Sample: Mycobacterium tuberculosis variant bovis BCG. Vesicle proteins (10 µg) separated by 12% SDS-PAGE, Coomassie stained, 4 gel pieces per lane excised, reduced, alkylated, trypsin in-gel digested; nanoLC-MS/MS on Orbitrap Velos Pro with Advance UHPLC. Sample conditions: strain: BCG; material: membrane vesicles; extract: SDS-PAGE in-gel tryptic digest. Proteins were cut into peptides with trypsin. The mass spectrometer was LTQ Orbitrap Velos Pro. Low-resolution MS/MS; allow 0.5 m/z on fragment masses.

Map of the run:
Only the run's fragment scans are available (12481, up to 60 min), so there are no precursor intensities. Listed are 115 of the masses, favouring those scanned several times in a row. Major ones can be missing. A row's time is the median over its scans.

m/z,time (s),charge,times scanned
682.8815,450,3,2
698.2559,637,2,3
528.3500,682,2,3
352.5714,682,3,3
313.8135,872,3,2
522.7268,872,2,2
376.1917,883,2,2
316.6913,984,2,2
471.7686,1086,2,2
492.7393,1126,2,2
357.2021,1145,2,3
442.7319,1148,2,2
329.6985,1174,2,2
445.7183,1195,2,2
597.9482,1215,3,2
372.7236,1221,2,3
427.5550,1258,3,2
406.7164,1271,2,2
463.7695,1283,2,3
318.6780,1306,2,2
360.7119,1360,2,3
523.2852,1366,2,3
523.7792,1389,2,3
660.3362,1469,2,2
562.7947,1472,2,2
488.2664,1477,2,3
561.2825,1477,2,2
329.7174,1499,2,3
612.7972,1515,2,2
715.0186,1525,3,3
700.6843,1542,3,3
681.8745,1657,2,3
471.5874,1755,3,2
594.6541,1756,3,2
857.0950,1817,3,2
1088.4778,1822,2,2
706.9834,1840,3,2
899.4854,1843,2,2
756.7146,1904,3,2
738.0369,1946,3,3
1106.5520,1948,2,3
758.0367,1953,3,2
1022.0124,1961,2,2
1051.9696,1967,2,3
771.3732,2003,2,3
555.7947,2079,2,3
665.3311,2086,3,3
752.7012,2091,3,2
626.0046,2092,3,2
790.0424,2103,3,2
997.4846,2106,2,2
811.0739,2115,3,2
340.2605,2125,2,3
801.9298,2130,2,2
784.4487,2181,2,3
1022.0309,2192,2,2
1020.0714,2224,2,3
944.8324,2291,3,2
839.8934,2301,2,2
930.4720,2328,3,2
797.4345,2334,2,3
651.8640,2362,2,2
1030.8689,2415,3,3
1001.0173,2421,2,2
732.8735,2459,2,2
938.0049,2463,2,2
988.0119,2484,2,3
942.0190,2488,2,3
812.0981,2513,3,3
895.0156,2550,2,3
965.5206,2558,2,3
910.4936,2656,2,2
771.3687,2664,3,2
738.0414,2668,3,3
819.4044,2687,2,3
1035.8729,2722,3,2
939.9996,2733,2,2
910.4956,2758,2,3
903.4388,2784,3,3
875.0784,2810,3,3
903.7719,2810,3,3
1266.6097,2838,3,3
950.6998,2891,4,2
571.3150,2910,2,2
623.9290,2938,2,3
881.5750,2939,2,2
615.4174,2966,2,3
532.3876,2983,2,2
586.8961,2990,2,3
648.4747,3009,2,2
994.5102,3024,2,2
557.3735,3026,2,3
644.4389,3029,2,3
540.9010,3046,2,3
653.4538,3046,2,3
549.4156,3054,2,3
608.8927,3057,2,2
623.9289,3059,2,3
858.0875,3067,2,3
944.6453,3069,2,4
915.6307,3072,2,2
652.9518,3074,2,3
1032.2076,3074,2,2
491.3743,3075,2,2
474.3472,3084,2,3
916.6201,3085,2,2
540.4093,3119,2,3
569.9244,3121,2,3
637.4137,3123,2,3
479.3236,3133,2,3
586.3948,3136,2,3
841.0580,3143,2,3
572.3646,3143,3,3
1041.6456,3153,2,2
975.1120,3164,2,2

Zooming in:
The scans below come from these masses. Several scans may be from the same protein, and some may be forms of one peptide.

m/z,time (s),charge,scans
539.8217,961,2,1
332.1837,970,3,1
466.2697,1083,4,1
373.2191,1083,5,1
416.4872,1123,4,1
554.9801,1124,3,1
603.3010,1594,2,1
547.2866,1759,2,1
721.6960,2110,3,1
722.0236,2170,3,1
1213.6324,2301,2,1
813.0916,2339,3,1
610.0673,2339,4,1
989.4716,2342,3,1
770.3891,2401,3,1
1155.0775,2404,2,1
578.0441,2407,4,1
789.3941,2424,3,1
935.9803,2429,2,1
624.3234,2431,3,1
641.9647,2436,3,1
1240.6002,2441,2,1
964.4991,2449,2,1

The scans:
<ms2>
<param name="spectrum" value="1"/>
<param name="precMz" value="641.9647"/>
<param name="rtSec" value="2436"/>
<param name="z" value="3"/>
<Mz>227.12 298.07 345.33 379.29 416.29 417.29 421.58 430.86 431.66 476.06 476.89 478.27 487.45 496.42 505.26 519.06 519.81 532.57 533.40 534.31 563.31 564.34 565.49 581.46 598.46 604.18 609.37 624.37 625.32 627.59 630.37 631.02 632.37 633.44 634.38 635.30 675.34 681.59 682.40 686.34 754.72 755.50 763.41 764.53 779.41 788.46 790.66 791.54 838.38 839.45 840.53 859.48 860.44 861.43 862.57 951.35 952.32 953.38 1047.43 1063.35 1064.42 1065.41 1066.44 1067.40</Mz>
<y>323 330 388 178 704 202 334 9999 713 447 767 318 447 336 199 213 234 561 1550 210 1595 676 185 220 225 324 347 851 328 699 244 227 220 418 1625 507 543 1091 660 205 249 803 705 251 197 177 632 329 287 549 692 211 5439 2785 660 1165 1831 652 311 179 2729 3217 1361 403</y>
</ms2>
Fragment annotation:
* 345.33 = y3 +VAR
* 416.29 = y4 +A
* 563.31 = y5 +F
* 634.38 = y6 +A
* 763.41 = y7 +E
* 860.44 = y8 +P
* 430.86 = y8^2
* 487.45 = y9^2 +L
* 838.38 = b7
* 951.35 = b8 +L
* 1064.42 = b9 +L
* 681.59 = b12^2 +PEA
* 1047.43 = b9-17
* 417.29 = y4+i
* 564.34 = y5+i
* 635.30 = y6+i
* 764.53 = y7+i
* 861.43 = y8+i
Ranked matches:
1) NPETLDDLLPEAFAVAR plus an iron(III) ion in place of three protons (+52.911 Da), site not determined (fairly high)
Source protein: Protein translocase subunit SecA 1 (secA1, P9WGP5)

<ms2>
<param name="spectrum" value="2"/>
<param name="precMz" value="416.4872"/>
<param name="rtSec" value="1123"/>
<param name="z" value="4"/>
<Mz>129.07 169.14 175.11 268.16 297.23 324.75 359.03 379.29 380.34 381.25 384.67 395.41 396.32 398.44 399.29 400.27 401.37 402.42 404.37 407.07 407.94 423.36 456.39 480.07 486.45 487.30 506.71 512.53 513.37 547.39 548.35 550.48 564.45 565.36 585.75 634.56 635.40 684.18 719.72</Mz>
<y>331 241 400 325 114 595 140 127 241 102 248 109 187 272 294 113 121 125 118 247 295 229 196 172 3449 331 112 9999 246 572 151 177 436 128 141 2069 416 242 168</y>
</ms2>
Fragment annotation:
* 175.11 = y1 +R
* 380.34 = y6^2
* 486.45 = y8^2 +PD
* 324.75 = y8^3
* 634.56 = y11^2 +PAK
* 684.18 = y12^2 +V
* 512.53 = y14^3 +PA
* 564.45 = b6
* 547.39 = b6-17
* 548.35 = b6-17+i
* 565.36 = b6+i
Ranked matches:
1) KPAVPAKPDRDEALR (high)
Source protein: proton-translocating NAD(P)(+) transhydrogenase (pntAb, A0A045JY99)

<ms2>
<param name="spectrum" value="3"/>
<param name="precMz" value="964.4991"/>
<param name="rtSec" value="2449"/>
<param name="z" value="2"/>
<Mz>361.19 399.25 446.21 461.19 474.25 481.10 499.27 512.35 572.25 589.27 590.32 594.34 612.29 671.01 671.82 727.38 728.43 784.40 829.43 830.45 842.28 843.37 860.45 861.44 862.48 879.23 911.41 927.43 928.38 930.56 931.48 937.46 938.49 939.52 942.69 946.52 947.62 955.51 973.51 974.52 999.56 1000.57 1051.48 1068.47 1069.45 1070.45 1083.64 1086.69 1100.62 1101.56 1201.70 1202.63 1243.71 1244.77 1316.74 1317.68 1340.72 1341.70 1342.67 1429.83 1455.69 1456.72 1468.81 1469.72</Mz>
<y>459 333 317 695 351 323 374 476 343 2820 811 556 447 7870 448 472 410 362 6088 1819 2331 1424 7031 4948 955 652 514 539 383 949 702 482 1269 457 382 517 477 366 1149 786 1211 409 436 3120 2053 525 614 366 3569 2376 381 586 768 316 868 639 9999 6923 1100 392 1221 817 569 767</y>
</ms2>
Compared with scan 1, this peptide measures about 4.11 Da heavier. Recurring here: that scan's y8. Moved by the same mass: that scan's b7 to 842.28, b9 to 1068.47.
Fragment annotation:
* 860.45 = y8
* 973.51 = y9 +L
* 1086.69 = y10 +L
* 1201.70 = y11 +D
* 1316.74 = y12 +D
* 1429.83 = y13 +L
* 499.27 = b4
* 612.29 = b5 +L
* 727.38 = b6 +D
* 842.28 = b7 +D
* 1068.47 = b9 +LL
* 399.25 = y4-17
* 481.10 = b4-18
* 594.34 = b5-18
* 937.46 = b8-18
* 938.49 = b8-17
* 1051.48 = b9-17
* 927.43 = a8
* 861.44 = y8+i
* 939.52 = b8-17+i
* 974.52 = y9+i
* 1069.45 = b9+i
* 1317.68 = y12+i
Ranked matches:
1) [Carbamidomethyl]-NPETLDDLLPEAFAVAR (fairly high)
Source protein: Protein translocase subunit SecA 1 (secA1, P9WGP5)

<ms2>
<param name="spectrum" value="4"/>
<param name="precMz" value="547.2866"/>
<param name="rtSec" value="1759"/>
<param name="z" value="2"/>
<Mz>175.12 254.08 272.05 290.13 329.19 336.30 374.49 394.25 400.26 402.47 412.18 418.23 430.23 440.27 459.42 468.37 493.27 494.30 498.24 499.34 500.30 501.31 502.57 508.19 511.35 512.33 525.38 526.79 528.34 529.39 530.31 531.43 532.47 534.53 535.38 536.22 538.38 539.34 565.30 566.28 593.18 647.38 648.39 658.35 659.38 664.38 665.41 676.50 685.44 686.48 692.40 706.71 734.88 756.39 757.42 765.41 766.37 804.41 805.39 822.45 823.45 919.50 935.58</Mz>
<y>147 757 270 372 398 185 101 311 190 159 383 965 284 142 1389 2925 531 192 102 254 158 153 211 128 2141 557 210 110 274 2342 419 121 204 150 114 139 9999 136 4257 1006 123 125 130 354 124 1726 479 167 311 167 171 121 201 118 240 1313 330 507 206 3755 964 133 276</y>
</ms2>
Fragment annotation:
* 290.13 = y2 +DR
* 418.23 = y3 +Q
* 565.30 = y4 +F
* 664.38 = y5 +V
* 765.41 = y6 +T
* 822.45 = y7 +G
* 935.58 = y8 +I
* 468.37 = y8^2
* 329.19 = b4
* 430.23 = b5 +T
* 529.39 = b6 +V
* 459.42 = y8-18^2
* 254.08 = b3-18
* 412.18 = b5-18
* 511.35 = b6-18
* 658.35 = b7-18
* 538.38 = prec-18^2
* 512.33 = b6-18+i
* 530.31 = b6+i
* 566.28 = y4+i
* 659.38 = b7-18+i
* 665.41 = y5+i
* 766.37 = y6+i
* 823.45 = y7+i
Ranked matches:
1) ASIGTVFQDR (high)
Source protein: Medium/long-chain-fatty-acid--CoA ligase FadD6 (fadD6, O05307)

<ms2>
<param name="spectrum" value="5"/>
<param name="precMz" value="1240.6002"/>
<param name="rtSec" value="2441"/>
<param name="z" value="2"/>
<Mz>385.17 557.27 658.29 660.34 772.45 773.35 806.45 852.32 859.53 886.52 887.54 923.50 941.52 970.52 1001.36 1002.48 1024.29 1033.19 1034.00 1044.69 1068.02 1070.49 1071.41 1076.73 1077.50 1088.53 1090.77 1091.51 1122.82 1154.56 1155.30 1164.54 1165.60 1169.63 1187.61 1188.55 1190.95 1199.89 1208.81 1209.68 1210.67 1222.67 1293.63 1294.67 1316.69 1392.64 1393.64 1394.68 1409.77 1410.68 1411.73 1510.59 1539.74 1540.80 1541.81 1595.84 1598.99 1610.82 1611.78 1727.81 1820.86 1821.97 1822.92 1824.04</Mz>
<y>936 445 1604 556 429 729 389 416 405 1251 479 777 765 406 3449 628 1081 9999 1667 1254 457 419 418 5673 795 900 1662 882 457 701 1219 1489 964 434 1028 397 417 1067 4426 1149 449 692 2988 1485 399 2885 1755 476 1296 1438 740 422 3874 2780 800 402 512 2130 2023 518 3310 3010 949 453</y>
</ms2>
Fragment annotation:
* 385.17 = y3 +PLR
* 557.27 = y5 +GD
* 658.29 = y6 +T
* 773.35 = y7 +D
* 886.52 = y8 +L
* 1001.36 = y9 +D
* 1164.54 = y10 +Y
* 1293.63 = y11 +E
* 1392.64 = y12 +V
* 1539.74 = y13 +F
* 1610.82 = y14 +A
* 1820.86 = y16 +PL
* 1033.19 = y18^2 +PM[Oxidation]
* 1076.73 = y19^2 +S
* 1154.56 = y21^2 +GV
* 660.34 = b7
* 941.52 = b10 +PLA
* 1088.53 = b11 +F
* 1187.61 = b12 +V
* 1316.69 = b13 +E
* 852.32 = b9-18
* 923.50 = b10-18
* 1070.49 = b11-18
* 1169.63 = b12-18
* 887.54 = y8+i
* 1002.48 = y9+i
* 1165.60 = y10+i
* 1188.55 = b12+i
* 1294.67 = y11+i
* 1393.64 = y12+i
* 1540.80 = y13+i
* 1611.78 = y14+i
* 1821.97 = y16+i
Ranked matches:
1) TAGVSPM[Oxidation]PLAFVEYDLDTGDPLR (high)
Source protein: Medium/long-chain-fatty-acid--CoA ligase FadD6 (fadD6, O05307)

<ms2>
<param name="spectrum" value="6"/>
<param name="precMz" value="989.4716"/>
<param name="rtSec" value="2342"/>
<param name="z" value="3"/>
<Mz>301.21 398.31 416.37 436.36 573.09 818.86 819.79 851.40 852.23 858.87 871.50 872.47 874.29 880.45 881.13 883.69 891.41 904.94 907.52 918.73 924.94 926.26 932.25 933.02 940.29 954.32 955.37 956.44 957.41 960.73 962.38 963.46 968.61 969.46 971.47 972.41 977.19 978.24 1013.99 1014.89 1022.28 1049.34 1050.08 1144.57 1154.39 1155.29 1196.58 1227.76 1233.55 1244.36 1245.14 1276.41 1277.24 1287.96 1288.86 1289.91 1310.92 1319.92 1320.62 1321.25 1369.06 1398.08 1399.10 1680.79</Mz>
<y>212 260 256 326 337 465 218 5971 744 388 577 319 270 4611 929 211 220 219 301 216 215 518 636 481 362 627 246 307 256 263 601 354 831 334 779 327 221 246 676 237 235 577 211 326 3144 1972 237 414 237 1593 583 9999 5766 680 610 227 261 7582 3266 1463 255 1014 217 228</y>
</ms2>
Compared with scan 5, the neutral mass is about 486.21 Da heavier. Moved by the same mass, divided by the ion's charge: that scan's y3 to 871.50 (y8 here), y6 to 1144.57 (y11 here), y18^2 to 1276.41 (y23^2 here), y19^2 to 1319.92 (y24^2 here), y21^2 to 1398.08 (y26^2 here).
Fragment annotation:
* 871.50 = y8
* 1144.57 = y11 +TGD
* 1154.39 = y21^2
* 1227.76 = y22^2 +M[Oxidation]
* 1276.41 = y23^2 +P
* 851.40 = y23^3
* 1319.92 = y24^2 +S
* 880.45 = y24^3
* 1369.06 = y25^2 +V
* 1398.08 = y26^2 +G
* 416.37 = b5
* 968.61 = y9-18
* 872.47 = y8+i
Ranked matches:
1) TAGVSPM[Oxidation]PLAFVEYDLDTGDPLRDASGR (fairly high)
Source protein: Medium/long-chain-fatty-acid--CoA ligase FadD6 (fadD6, O05307)

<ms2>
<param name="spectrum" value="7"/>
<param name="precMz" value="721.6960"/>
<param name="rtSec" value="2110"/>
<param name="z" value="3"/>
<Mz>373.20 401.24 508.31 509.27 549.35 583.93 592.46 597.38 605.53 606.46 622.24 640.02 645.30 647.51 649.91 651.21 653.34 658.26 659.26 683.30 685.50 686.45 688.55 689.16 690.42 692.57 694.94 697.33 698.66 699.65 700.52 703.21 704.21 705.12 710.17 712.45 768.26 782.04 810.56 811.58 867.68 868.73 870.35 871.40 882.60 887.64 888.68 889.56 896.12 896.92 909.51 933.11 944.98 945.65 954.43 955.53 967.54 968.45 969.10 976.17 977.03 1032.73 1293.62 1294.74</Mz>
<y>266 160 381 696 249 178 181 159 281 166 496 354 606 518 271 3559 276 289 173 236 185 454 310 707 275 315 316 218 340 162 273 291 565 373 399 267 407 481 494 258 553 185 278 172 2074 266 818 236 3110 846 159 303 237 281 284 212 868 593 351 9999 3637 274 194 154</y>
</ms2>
Fragment annotation:
* 653.34 = y5
* 768.26 = y6 +D
* 954.43 = y7 +W
* 1293.62 = y10 +PEI
* 647.51 = y10^2
* 782.04 = y12^2 +LR
* 810.56 = y13^2 +G
* 867.68 = y14^2 +N
* 896.12 = y15^2 +G
* 976.17 = y16^2 +C[Carbamidomethyl]
* 651.21 = y16^3
* 1032.73 = y17^2 +I
* 373.20 = b3 +VIC[Carbamidomethyl]
* 870.35 = b8
* 967.54 = b9 +P
* 605.53 = b11^2 +EI
* 697.33 = b7-17
* 871.40 = b8+i
* 955.53 = y7+i
* 968.45 = b9+i
* 1294.74 = y10+i
Ranked matches:
1) VIC[Carbamidomethyl]GNGLRPEIWDEFTTR (high)
Source protein: Medium/long-chain-fatty-acid--CoA ligase FadD6 (fadD6, O05307)

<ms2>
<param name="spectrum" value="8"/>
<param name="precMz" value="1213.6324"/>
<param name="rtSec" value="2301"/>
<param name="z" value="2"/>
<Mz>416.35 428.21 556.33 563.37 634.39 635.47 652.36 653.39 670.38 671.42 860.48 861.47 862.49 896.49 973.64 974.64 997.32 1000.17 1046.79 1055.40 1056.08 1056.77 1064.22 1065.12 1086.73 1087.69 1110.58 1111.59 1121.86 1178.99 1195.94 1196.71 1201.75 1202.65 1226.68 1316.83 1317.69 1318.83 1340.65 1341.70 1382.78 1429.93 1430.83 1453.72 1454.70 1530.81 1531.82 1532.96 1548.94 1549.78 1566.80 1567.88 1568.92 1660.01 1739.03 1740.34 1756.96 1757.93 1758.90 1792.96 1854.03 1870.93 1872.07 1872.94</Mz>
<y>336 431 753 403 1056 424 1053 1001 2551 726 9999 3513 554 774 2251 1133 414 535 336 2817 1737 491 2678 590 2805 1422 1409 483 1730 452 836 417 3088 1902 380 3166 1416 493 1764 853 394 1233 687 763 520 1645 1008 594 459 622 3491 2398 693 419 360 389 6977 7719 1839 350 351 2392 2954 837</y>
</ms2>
Relative to scan 3, the neutral mass is about 498.27 Da heavier. Recurring here: scan 3's y8, y9, y10, y11, y12 and y13. Shifted by that mass: scan 3's b5 to 1110.58 (b10 here), b7 to 1340.65 (b12 here), b9 to 1566.80 (b14 here).
Fragment annotation:
* 416.35 = y4
* 563.37 = y5 +F
* 634.39 = y6 +A
* 860.48 = y8 +PE
* 973.64 = y9 +L
* 1086.73 = y10 +L
* 1201.75 = y11 +D
* 1316.83 = y12 +D
* 1429.93 = y13 +L
* 1530.81 = y14 +T
* 1660.01 = y15 +E
* 1756.96 = y16 +P
* 1870.93 = y17 +N
* 1000.17 = y18^2 +K
* 1064.22 = y19^2 +Q
* 1121.86 = y20^2 +D
* 428.21 = b4
* 556.33 = b5 +K
* 670.38 = b6 +N
* 896.49 = b8 +PE
* 1110.58 = b10 +TL
* 1340.65 = b12 +DD
* 1453.72 = b13 +L
* 1566.80 = b14 +L
* 1792.96 = b16 +PE
* 1739.03 = y16-18
* 1854.03 = y17-17
* 652.36 = b6-18
* 1548.94 = b14-18
* 1549.78 = b14-17
* 635.47 = y6+i
* 671.42 = b6+i
* 861.47 = y8+i
* 974.64 = y9+i
* 1087.69 = y10+i
* 1111.59 = b10+i
* 1202.65 = y11+i
* 1317.69 = y12+i
* 1341.70 = b12+i
* 1430.83 = y13+i
* 1454.70 = b13+i
* 1531.82 = y14+i
* 1567.88 = b14+i
* 1757.93 = y16+i
* 1872.07 = y17+i
Ranked matches:
1) LADQKNPETLDDLLPEAFAVAR (high)
Source protein: Protein translocase subunit SecA 1 (secA1, P9WGP5)

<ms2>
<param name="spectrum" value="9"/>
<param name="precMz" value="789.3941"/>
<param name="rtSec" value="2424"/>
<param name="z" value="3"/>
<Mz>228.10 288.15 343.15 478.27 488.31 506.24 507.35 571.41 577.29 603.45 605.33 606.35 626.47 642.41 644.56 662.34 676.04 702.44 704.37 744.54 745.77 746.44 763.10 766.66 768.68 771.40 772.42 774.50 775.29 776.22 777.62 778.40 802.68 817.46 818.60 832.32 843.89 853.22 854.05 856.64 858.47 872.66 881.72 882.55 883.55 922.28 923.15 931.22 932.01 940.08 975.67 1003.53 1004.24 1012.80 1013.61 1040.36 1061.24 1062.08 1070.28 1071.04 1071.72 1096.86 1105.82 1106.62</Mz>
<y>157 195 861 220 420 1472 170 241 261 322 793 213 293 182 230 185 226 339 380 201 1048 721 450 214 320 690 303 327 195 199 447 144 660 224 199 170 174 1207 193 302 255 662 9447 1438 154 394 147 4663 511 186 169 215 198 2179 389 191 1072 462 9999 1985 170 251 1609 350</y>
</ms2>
Fragment annotation:
* 488.31 = y4
* 603.45 = y5 +D
* 704.37 = y6 +T
* 817.46 = y7 +L
* 745.77 = y13^2
* 853.22 = y15^2 +TL
* 881.72 = y16^2 +G
* 931.22 = y17^2 +V
* 1012.80 = y18^2 +Y
* 1070.28 = y19^2 +D
* 1105.82 = y20^2 +A
* 343.15 = b3 +[Carbamidomethyl]-VAD
* 506.24 = b4 +Y
* 605.33 = b5 +V
* 662.34 = b6 +G
* 1003.53 = y18-18^2
* 1061.24 = y19-18^2
* 858.47 = b8-18
* 478.27 = a4
* 577.29 = a5
* 507.35 = b4+i
* 606.35 = b5+i
Ranked matches:
1) [Carbamidomethyl]-VADYVGTLSDDVEKLTDAELR (fairly high)
Source protein: Protein translocase subunit SecA 1 (secA1, P9WGP5)

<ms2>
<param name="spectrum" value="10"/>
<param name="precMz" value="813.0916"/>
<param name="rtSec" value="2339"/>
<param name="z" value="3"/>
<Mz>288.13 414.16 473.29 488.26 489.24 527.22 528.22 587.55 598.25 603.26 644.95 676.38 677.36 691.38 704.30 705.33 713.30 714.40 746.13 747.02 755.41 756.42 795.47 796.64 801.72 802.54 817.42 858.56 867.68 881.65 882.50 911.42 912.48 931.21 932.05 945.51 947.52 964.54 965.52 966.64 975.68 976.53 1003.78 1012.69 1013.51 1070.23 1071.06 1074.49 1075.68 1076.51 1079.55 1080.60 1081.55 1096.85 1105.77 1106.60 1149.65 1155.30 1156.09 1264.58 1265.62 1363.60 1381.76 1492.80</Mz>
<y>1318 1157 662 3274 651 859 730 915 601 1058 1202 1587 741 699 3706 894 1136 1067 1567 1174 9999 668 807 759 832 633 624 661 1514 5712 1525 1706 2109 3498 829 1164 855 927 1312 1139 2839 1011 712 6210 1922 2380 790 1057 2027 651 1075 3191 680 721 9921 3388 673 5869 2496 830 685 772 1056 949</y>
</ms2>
Relative to scan 9, this peptide measures about 71.09 Da heavier. Shared peaks include scan 9's y5, y6, y13^2, y16^2, y17^2, y18^2, y19^2 and y20^2. Moved by the same mass: scan 9's b3 to 414.16 (b4 here), b5 to 676.38 (b6 here).
Fragment annotation:
* 288.13 = y2 +LR
* 488.26 = y4 +AE
* 603.26 = y5 +D
* 704.30 = y6 +T
* 945.51 = y8 +KL
* 473.29 = y8^2
* 1074.49 = y9 +E
* 587.55 = y10^2 +V
* 644.95 = y11^2 +D
* 746.13 = y13^2 +SD
* 881.65 = y16^2 +GTL
* 931.21 = y17^2 +V
* 1012.69 = y18^2 +Y
* 1070.23 = y19^2 +D
* 1105.77 = y20^2 +A
* 1155.30 = y21^2 +V
* 414.16 = b4
* 676.38 = b6 +YV
* 947.52 = b9 +GTL
* 1149.65 = b11 +SD
* 1264.58 = b12 +D
* 1363.60 = b13 +V
* 1492.80 = b14 +E
* 867.68 = b16^2 +KL
* 975.68 = b18^2 +TD
* 1075.68 = b20^2 +AE
* 755.41 = b21^3 +L
* 858.56 = b16-18^2
* 489.24 = y4+i
* 677.36 = b6+i
* 705.33 = y6+i
* 1265.62 = b12+i
Ranked matches:
1) KVADYVGTLSDDVEKLTDAELR (high)
Source protein: Protein translocase subunit SecA 1 (secA1, P9WGP5)

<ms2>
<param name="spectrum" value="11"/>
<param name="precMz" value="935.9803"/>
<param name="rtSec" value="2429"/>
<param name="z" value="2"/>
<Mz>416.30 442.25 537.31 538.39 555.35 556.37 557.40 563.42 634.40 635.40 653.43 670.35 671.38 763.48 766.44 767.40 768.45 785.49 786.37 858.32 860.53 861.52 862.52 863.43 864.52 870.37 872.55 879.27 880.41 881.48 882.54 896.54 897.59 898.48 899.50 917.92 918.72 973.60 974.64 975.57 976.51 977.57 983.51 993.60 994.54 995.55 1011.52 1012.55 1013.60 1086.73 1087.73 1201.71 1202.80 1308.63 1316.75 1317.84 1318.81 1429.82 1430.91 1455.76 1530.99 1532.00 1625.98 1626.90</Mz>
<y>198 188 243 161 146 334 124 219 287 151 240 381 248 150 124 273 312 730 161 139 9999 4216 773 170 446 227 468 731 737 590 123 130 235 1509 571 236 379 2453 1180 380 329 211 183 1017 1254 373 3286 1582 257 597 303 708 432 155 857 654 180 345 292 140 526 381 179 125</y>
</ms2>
Compared with scan 3, the neutral mass is about 57.04 Da lighter. Recurring here: that scan's y8, y9, y10, y11, y12 and y13. Shifted by that mass: scan 3's b4 to 442.25, b5 to 555.35, b6 to 670.35, b7 to 785.49, b9 to 1011.52.
Fragment annotation:
* 416.30 = y4
* 563.42 = y5 +F
* 634.40 = y6 +A
* 763.48 = y7 +E
* 860.53 = y8 +P
* 973.60 = y9 +L
* 1086.73 = y10 +L
* 1201.71 = y11 +D
* 1316.75 = y12 +D
* 1429.82 = y13 +L
* 1530.99 = y14 +T
* 442.25 = b4
* 555.35 = b5 +L
* 670.35 = b6 +D
* 785.49 = b7 +D
* 898.48 = b8 +L
* 1011.52 = b9 +L
* 1455.76 = b13
* 537.31 = b5-18
* 653.43 = b6-17
* 767.40 = b7-18
* 768.45 = b7-17
* 880.41 = b8-18
* 993.60 = b9-18
* 994.54 = b9-17
* 635.40 = y6+i
* 786.37 = b7+i
* 861.52 = y8+i
* 899.50 = b8+i
* 974.64 = y9+i
* 995.55 = b9-17+i
* 1012.55 = b9+i
* 1087.73 = y10+i
* 1202.80 = y11+i
* 1317.84 = y12+i
* 1430.91 = y13+i
* 1532.00 = y14+i
Ranked matches:
1) NPETLDDLLPEAFAVAR (high)
Source protein: Protein translocase subunit SecA 1 (secA1, P9WGP5)

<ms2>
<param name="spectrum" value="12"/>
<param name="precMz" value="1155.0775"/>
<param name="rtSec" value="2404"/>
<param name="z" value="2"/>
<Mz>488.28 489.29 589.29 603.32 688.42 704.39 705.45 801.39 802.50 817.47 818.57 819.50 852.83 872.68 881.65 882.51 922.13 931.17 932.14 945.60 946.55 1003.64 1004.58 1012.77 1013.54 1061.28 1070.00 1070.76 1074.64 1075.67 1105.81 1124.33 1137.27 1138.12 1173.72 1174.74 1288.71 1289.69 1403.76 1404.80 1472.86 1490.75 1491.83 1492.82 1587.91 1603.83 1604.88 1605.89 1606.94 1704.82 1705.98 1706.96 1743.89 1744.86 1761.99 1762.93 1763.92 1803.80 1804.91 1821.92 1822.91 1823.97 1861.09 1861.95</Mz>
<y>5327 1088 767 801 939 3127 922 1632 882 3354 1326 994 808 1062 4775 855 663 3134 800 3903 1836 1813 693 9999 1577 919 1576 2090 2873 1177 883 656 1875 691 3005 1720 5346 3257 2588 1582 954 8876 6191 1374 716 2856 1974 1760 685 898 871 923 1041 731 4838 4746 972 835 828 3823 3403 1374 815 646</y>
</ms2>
Against scan 9, this peptide measures about 57.02 Da lighter. Shared peaks include scan 9's y5, y6, y7, y16^2, y17^2, y18^2, y19^2 and y20^2.
Fragment annotation:
* 488.28 = y4
* 603.32 = y5 +D
* 704.39 = y6 +T
* 817.47 = y7 +L
* 945.60 = y8 +K
* 1074.64 = y9 +E
* 1173.72 = y10 +V
* 1288.71 = y11 +D
* 1403.76 = y12 +D
* 1490.75 = y13 +S
* 1603.83 = y14 +L
* 1704.82 = y15 +T
* 1761.99 = y16 +G
* 881.65 = y16^2
* 1861.09 = y17 +V
* 931.17 = y17^2
* 1012.77 = y18^2 +Y
* 1070.00 = y19^2 +D
* 1105.81 = y20^2 +A
* 819.50 = b8
* 1605.89 = b15
* 1821.92 = b17 +TD
* 1472.86 = y13-18
* 1743.89 = y16-18
* 872.68 = y16-18^2
* 922.13 = y17-18^2
* 1061.28 = y19-18^2
* 688.42 = b7-18
* 801.39 = b8-18
* 1587.91 = b15-18
* 1003.64 = y18-18^2 or b10-18
* 489.29 = y4+i
* 705.45 = y6+i
* 802.50 = b8-18+i
* 818.57 = y7+i
* 946.55 = y8+i
* 1075.67 = y9+i
* 1174.74 = y10+i
* 1289.69 = y11+i
* 1404.80 = y12+i
* 1491.83 = y13+i
* 1604.88 = y14+i
* 1606.94 = b15+i
* 1705.98 = y15+i
* 1762.93 = y16+i
* 1822.91 = b17+i
* 1861.95 = y17+i
Ranked matches:
1) VADYVGTLSDDVEKLTDAELR (high)
Source protein: Protein translocase subunit SecA 1 (secA1, P9WGP5)

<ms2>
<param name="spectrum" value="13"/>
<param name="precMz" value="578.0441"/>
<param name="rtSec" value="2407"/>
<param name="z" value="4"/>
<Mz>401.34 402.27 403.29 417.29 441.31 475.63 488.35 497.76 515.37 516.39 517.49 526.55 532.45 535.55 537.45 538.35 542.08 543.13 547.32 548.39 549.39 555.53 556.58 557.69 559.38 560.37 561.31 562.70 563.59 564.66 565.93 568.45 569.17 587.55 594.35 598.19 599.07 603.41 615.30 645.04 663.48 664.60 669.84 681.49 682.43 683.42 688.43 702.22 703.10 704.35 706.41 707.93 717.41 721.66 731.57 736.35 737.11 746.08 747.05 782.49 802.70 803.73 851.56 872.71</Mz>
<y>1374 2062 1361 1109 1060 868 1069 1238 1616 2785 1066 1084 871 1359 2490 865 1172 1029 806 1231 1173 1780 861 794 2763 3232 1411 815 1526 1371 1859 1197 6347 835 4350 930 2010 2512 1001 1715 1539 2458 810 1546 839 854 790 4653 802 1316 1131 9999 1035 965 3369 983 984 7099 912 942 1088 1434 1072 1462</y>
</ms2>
Same neutral mass as scan 12, at another charge and at about the same time. The peaks in common include scan 12's y4, y5 and y6.
Fragment annotation:
* 417.29 = y3 +ELR
* 488.35 = y4 +A
* 603.41 = y5 +D
* 704.35 = y6 +T
* 587.55 = y10^2
* 645.04 = y11^2 +D
* 702.22 = y12^2 +D
* 746.08 = y13^2 +S
* 802.70 = y14^2 +L
* 548.39 = b5
* 706.41 = b7 +GT
* 688.43 = b7-18
* 569.17 = y15^3 or b11^2
Ranked matches:
1) VADYVGTLSDDVEKLTDAELR (high)
Source protein: Protein translocase subunit SecA 1 (secA1, P9WGP5)

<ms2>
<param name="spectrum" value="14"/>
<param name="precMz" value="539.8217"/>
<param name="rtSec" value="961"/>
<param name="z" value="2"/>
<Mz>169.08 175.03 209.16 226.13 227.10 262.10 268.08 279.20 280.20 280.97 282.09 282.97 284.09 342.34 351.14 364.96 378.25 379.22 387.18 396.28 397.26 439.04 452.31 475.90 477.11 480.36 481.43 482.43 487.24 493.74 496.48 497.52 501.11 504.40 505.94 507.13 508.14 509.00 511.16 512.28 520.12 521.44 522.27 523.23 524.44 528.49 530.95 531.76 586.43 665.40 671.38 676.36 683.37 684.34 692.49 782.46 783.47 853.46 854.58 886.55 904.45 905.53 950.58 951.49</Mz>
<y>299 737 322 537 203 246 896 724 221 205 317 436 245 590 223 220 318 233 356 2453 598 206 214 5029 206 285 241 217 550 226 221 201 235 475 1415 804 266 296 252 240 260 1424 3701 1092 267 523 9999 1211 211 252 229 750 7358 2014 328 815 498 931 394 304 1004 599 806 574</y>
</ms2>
Fragment annotation:
* 175.03 = y1 +R
* 387.18 = y3 +PD
* 683.37 = y6 +PAK
* 782.46 = y7 +V
* 853.46 = y8 +A
* 950.58 = y9 +P
* 475.90 = y9^2
* 226.13 = b2 +KP
* 396.28 = b4 +AV
* 692.49 = b7 +PAK
* 904.45 = b9 +PD
* 665.40 = y6-18
* 209.16 = b2-17
* 279.20 = b3-18
* 378.25 = b4-18
* 886.55 = b9-18
* 530.95 = prec-18^2
* 397.26 = b4+i
* 684.34 = y6+i
* 783.47 = y7+i
* 854.58 = y8+i
* 905.53 = b9+i
* 951.49 = y9+i
Ranked matches:
1) KPAVPAKPDR (high)
Source protein: proton-translocating NAD(P)(+) transhydrogenase (pntAb, A0A045JY99)

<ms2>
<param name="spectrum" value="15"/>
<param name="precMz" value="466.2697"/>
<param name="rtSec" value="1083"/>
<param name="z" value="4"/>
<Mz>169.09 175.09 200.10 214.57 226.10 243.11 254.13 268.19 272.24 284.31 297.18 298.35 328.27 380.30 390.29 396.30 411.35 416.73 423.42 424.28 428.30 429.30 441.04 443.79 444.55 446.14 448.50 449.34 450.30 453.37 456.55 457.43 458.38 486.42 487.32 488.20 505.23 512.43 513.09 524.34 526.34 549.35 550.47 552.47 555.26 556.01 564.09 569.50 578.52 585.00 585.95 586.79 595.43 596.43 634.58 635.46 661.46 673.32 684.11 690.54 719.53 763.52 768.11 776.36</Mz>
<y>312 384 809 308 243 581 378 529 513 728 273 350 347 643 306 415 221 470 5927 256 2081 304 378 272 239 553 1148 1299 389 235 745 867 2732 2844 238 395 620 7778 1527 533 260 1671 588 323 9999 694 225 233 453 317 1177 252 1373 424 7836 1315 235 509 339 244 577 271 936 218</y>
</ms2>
Relative to scan 2, the neutral mass is about 199.13 Da heavier. Shared peaks include that scan's y1, y8^2, y11^2 and y14^3. Moved by the same mass: that scan's b6 to 763.52 (b8 here).
Fragment annotation:
* 175.09 = y1 +R
* 488.20 = y4 +EAL
* 486.42 = y8^2
* 585.95 = y10^2 +AK
* 634.58 = y11^2 +P
* 423.42 = y11^3
* 768.11 = y14^2 +PAV
* 512.43 = y14^3
* 555.26 = y15^3 +K
* 200.10 = b2 +AK
* 328.27 = b3 +K
* 595.43 = b6 +PAV
* 763.52 = b8 +PA
* 596.43 = b6+i
Ranked matches:
1) AKKPAVPAKPDRDEALR (high)
Source protein: proton-translocating NAD(P)(+) transhydrogenase (pntAb, A0A045JY99)

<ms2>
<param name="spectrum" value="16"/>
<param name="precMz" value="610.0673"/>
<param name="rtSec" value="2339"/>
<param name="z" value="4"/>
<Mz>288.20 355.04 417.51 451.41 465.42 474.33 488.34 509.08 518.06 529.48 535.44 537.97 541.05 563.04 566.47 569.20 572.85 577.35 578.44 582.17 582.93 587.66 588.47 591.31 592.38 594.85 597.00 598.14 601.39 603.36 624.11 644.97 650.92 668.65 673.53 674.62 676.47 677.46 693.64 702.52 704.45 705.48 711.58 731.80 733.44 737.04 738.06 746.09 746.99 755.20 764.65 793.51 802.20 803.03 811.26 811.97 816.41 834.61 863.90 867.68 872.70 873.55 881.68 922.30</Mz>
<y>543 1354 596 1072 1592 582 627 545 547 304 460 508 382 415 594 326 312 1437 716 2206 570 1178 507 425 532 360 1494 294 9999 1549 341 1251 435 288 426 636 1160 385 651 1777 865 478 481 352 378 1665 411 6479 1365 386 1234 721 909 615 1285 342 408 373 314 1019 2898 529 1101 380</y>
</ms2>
Same neutral mass as scan 10, at another charge and at about the same time. Shared peaks include scan 10's y2, y4, y5, y6, y10^2, y11^2, y13^2 and y16^2.
Fragment annotation:
* 288.20 = y2 +LR
* 488.34 = y4 +AE
* 603.36 = y5 +D
* 704.45 = y6 +T
* 587.66 = y10^2
* 644.97 = y11^2 +D
* 702.52 = y12^2 +D
* 746.09 = y13^2 +S
* 881.68 = y16^2 +GTL
* 577.35 = b5
* 676.47 = b6 +V
* 733.44 = b7 +G
* 834.61 = b8 +T
* 811.26 = b15^2
* 867.68 = b16^2 +L
* 737.04 = y13-18^2
* 872.70 = y16-18^2
* 802.20 = b15-18^2 or y14^2
* 578.44 = b5+i
* 677.46 = b6+i
* 705.48 = y6+i
Ranked matches:
1) KVADYVGTLSDDVEKLTDAELR (high)
Source protein: Protein translocase subunit SecA 1 (secA1, P9WGP5)

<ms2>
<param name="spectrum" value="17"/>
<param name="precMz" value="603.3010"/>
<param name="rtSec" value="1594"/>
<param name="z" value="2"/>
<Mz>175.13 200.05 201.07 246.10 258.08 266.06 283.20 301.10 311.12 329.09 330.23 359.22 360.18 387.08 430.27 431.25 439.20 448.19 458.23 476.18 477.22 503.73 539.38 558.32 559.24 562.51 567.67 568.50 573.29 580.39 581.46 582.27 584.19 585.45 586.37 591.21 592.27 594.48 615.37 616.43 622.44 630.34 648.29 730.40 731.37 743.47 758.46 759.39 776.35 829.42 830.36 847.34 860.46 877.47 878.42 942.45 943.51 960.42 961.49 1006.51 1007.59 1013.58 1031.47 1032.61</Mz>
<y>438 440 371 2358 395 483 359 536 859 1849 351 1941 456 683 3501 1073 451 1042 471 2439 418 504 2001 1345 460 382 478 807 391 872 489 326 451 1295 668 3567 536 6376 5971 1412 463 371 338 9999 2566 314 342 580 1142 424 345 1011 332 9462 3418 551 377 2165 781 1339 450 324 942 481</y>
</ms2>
Fragment annotation:
* 175.13 = y1 +R
* 246.10 = y2 +A
* 359.22 = y3 +L
* 430.27 = y4 +A
* 558.32 = y5 +Q
* 615.37 = y6 +G
* 730.40 = y7 +D
* 877.47 = y8 +F
* 439.20 = y8^2
* 1006.51 = y9 +E
* 503.73 = y9^2
* 539.38 = y10^2 +A
* 200.05 = b3 +AGA
* 329.09 = b4 +E
* 476.18 = b5 +F
* 591.21 = b6 +D
* 648.29 = b7 +G
* 776.35 = b8 +Q
* 847.34 = b9 +A
* 960.42 = b10 +L
* 1031.47 = b11 +A
* 860.46 = y8-17
* 311.12 = b4-18
* 458.23 = b5-18
* 573.29 = b6-18
* 630.34 = b7-18
* 829.42 = b9-18
* 942.45 = b10-18
* 1013.58 = b11-18
* 301.10 = a4
* 448.19 = a5
* 594.48 = prec-18^2
* 360.18 = y3+i
* 431.25 = y4+i
* 477.22 = b5+i
* 559.24 = y5+i
* 592.27 = b6+i
* 616.43 = y6+i
* 731.37 = y7+i
* 878.42 = y8+i
* 961.49 = b10+i
* 1007.59 = y9+i
* 1032.61 = b11+i
Ranked matches:
1) AGAEFDGQALAR (high)
Source protein: Medium/long-chain-fatty-acid--CoA ligase FadD6 (fadD6, O05307)

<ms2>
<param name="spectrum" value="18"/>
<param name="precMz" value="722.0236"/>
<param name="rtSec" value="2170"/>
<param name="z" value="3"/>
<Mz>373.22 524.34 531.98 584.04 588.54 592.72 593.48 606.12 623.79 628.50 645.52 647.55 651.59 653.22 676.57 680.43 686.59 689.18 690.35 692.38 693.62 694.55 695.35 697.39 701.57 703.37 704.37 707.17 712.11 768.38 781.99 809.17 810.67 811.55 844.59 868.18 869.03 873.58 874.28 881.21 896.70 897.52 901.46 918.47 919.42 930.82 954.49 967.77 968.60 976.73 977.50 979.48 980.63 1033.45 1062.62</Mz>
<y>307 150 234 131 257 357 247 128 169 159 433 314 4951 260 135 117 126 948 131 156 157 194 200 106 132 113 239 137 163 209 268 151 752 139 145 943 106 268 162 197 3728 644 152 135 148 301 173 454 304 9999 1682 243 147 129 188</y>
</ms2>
Compared with scan 7, this peptide measures about 0.98 Da heavier. The peaks in common include that scan's b3, y5, y6, y10^2, y12^2, y13^2, y14^2 and y16^3.
Fragment annotation:
* 653.22 = y5
* 768.38 = y6 +D
* 647.55 = y10^2
* 781.99 = y12^2 +LR
* 810.67 = y13^2 +G
* 868.18 = y14^2 +N[Deamidated]
* 896.70 = y15^2 +G
* 976.73 = y16^2 +C[Carbamidomethyl]
* 651.59 = y16^3
* 689.18 = y17^3 +I
* 373.22 = b3 +VIC[Carbamidomethyl]
Ranked matches:
1) VIC[Carbamidomethyl]GN[Deamidated]GLRPEIWDEFTTR (fairly high)
Source protein: Medium/long-chain-fatty-acid--CoA ligase FadD6 (fadD6, O05307)

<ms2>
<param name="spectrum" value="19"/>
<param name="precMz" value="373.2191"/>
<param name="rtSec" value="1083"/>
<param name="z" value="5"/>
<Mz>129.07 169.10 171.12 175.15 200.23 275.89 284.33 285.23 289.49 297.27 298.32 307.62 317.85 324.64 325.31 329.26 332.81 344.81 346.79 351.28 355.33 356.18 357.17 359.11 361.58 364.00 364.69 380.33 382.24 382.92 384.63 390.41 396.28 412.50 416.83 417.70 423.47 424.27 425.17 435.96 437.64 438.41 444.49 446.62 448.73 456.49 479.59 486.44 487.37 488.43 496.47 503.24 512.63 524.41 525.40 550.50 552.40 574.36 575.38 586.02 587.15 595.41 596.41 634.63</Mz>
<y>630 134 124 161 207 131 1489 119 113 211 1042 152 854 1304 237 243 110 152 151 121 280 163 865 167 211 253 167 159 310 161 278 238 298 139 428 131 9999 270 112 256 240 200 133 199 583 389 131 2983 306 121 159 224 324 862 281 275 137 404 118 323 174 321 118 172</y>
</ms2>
Same neutral mass as scan 15, at another charge and at about the same time. The peaks in common include that scan's b2, b6, y8^2, y10^2 and y11^3.
Fragment annotation:
* 486.44 = y8^2
* 550.50 = y9^2 +K
* 586.02 = y10^2 +A
* 423.47 = y11^3 +P
* 200.23 = b2 +AK
* 595.41 = b6
* 298.32 = b6^2
* 382.24 = b8^2 +PA
* 596.41 = b6+i
Ranked matches:
1) AKKPAVPAKPDRDEALR (high)
Source protein: proton-translocating NAD(P)(+) transhydrogenase (pntAb, A0A045JY99)

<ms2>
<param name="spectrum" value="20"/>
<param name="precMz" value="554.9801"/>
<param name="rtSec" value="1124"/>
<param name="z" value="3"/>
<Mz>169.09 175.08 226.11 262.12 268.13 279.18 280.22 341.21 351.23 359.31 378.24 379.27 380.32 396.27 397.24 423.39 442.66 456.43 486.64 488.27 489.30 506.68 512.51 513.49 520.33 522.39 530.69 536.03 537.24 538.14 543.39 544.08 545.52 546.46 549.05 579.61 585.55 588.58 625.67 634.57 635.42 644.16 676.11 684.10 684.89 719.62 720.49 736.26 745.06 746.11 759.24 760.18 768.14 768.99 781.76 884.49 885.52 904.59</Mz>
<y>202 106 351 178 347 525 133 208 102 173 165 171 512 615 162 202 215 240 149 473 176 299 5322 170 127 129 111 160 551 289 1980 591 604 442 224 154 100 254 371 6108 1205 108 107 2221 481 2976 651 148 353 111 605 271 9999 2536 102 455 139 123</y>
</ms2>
Same neutral mass as scan 2, at another charge and at about the same time. The peaks in common include that scan's y6^2, y11^2, y12^2 and y14^3.
Fragment annotation:
* 488.27 = y4
* 380.32 = y6^2 +RD
* 634.57 = y11^2
* 684.10 = y12^2 +V
* 719.62 = y13^2 +A
* 768.14 = y14^2 +P
* 512.51 = y14^3
* 226.11 = b2 +KP
* 396.27 = b4 +AV
* 588.58 = b11^2
* 745.06 = b14^2 +EAL
* 341.21 = y3-18
* 279.18 = b3-18
* 397.24 = b4+i
* 489.30 = y4+i
Ranked matches:
1) KPAVPAKPDRDEALR (high)
Source protein: proton-translocating NAD(P)(+) transhydrogenase (pntAb, A0A045JY99)

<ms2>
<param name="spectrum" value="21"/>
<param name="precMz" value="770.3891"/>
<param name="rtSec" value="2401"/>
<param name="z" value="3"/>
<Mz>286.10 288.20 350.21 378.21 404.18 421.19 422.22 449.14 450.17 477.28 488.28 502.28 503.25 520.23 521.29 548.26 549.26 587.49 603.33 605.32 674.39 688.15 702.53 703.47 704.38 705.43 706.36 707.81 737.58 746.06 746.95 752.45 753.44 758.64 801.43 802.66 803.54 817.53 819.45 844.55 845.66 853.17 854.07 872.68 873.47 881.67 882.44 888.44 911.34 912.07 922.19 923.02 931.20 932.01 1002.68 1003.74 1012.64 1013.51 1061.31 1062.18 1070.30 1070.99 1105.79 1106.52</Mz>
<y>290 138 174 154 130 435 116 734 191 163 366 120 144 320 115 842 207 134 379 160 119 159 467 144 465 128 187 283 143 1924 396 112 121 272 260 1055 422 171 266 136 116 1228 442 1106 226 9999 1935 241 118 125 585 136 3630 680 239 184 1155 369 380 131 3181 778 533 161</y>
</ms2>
Same neutral mass as scan 13, in a different charge state and at about the same time. Recurring here: that scan's b5, y4, y5, y6, y12^2, y13^2 and y14^2.
Fragment annotation:
* 488.28 = y4
* 603.33 = y5 +D
* 704.38 = y6 +T
* 702.53 = y12^2
* 746.06 = y13^2 +S
* 802.66 = y14^2 +L
* 853.17 = y15^2 +T
* 881.67 = y16^2 +G
* 931.20 = y17^2 +V
* 1012.64 = y18^2 +Y
* 1070.30 = y19^2 +D
* 1105.79 = y20^2 +A
* 286.10 = b3 +VAD
* 449.14 = b4 +Y
* 548.26 = b5 +V
* 819.45 = b8 +GTL
* 872.68 = y16-18^2
* 801.43 = b8-18
* 888.44 = b9-18
* 421.19 = a4
* 520.23 = a5
* 450.17 = b4+i
* 549.26 = b5+i
* 705.43 = y6+i
Ranked matches:
1) VADYVGTLSDDVEKLTDAELR (high)
Source protein: Protein translocase subunit SecA 1 (secA1, P9WGP5)

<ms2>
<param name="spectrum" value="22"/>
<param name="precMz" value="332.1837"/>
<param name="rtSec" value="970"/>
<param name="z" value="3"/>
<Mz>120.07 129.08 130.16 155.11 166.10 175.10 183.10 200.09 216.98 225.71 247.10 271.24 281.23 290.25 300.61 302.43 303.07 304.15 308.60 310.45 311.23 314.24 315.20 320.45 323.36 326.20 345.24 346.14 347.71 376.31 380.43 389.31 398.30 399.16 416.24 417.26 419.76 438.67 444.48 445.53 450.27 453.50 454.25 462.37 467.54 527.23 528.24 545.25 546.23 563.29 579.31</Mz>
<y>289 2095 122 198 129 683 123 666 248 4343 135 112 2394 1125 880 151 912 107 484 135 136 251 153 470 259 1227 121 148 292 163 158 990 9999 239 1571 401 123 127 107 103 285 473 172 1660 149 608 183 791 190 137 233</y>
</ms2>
Fragment annotation:
* 175.10 = y1 +R
* 303.07 = y2 +K
* 450.27 = y3 +F
* 225.71 = y3^2
* 579.31 = y4 +E
* 290.25 = y4^2
* 347.71 = y5^2 +D
* 398.30 = y6^2 +T
* 462.37 = y7^2 +K
* 200.09 = b2 +AK
* 416.24 = b4 +TD
* 545.25 = b5 +E
* 281.23 = y4-18^2
* 389.31 = y6-18^2
* 527.23 = b5-18
* 326.20 = prec-18^3
* 120.07 = immonium F
* 417.26 = b4+i
* 528.24 = b5-18+i
* 546.23 = b5+i
Ranked matches:
1) AKTDEFKR (high)
Source protein: Protein translocase subunit SecA 1 (secA1, P9WGP5)

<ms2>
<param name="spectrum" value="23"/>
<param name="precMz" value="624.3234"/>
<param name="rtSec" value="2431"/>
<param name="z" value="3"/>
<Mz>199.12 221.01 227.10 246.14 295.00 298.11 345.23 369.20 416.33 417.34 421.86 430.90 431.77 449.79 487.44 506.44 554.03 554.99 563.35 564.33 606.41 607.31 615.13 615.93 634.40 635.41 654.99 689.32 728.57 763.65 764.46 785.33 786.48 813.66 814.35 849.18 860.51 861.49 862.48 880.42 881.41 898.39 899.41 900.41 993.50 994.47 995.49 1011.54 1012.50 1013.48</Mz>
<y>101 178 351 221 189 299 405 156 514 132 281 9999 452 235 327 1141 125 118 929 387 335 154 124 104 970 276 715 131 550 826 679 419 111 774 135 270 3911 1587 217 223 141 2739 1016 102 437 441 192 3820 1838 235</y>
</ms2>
Same neutral mass as scan 11, in a different charge state and at about the same time. The peaks in common include scan 11's b7, b8, b9, y4, y5, y6 and y8.
Fragment annotation:
* 246.14 = y2 +AR
* 345.23 = y3 +V
* 416.33 = y4 +A
* 563.35 = y5 +F
* 634.40 = y6 +A
* 860.51 = y8 +PE
* 430.90 = y8^2
* 487.44 = y9^2 +L
* 785.33 = b7
* 898.39 = b8 +L
* 449.79 = b8^2
* 1011.54 = b9 +L
* 506.44 = b9^2
* 654.99 = b12^2 +PEA
* 728.57 = b13^2 +F
* 813.66 = b15^2 +AV
* 849.18 = b16^2 +A
* 421.86 = y8-18^2
* 880.42 = b8-18
* 993.50 = b9-18
* 994.47 = b9-17
* 763.65 = b14^2 or y7
* 417.34 = y4+i
* 564.33 = y5+i
* 635.41 = y6+i
* 786.48 = b7+i
* 861.49 = y8+i
* 899.41 = b8+i
* 995.49 = b9-17+i
* 1012.50 = b9+i
Ranked matches:
1) NPETLDDLLPEAFAVAR (high)
Source protein: Protein translocase subunit SecA 1 (secA1, P9WGP5)

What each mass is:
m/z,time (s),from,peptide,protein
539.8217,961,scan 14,KPAVPAKPDR,pntAb
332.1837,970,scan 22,AKTDEFKR,secA1
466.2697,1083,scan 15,AKKPAVPAKPDRDEALR,pntAb
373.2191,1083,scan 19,AKKPAVPAKPDRDEALR,pntAb
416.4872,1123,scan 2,KPAVPAKPDRDEALR,pntAb
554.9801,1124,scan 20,KPAVPAKPDRDEALR,pntAb
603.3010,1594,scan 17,AGAEFDGQALAR,fadD6
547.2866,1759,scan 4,ASIGTVFQDR,fadD6
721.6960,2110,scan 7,VIC[Carbamidomethyl]GNGLRPEIWDEFTTR,fadD6
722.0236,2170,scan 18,VIC[Carbamidomethyl]GN[Deamidated]GLRPEIWDEFTTR,fadD6
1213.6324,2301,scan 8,LADQKNPETLDDLLPEAFAVAR,secA1
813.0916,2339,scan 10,KVADYVGTLSDDVEKLTDAELR,secA1
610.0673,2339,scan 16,KVADYVGTLSDDVEKLTDAELR,secA1
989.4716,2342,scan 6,TAGVSPM[Oxidation]PLAFVEYDLDTGDPLRDASGR,fadD6
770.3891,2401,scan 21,VADYVGTLSDDVEKLTDAELR,secA1
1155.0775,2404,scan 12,VADYVGTLSDDVEKLTDAELR,secA1
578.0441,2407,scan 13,VADYVGTLSDDVEKLTDAELR,secA1
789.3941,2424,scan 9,[Carbamidomethyl]-VADYVGTLSDDVEKLTDAELR,secA1
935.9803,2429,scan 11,NPETLDDLLPEAFAVAR,secA1
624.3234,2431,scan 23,NPETLDDLLPEAFAVAR,secA1
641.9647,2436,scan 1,NPETLDDLLPEAFAVAR + an iron(III) ion in place of three protons (+52.911 Da) (site open),secA1
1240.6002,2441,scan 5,TAGVSPM[Oxidation]PLAFVEYDLDTGDPLR,fadD6
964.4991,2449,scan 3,[Carbamidomethyl]-NPETLDDLLPEAFAVAR,secA1

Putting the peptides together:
- Scans 1, 3, 8, 9, 10, 11, 12, 13, 16, 21, 22 and 23: 5 peptides of Protein translocase subunit SecA 1 (secA1, P9WGP5). These scans cover residues 19-48 and 50-71 of its 949 residues.
- Scans 2, 14, 15, 19 and 20: 3 peptides of proton-translocating NAD(P)(+) transhydrogenase (pntAb, A0A045JY99). These scans cover residues 94-110 of its 110 residues.
- Scans 4, 5, 6, 7, 17 and 18: 5 peptides of Medium/long-chain-fatty-acid--CoA ligase FadD6 (fadD6, O05307). These scans cover residues 47-56, 319-336, 364-391 and 510-521 of its 597 residues.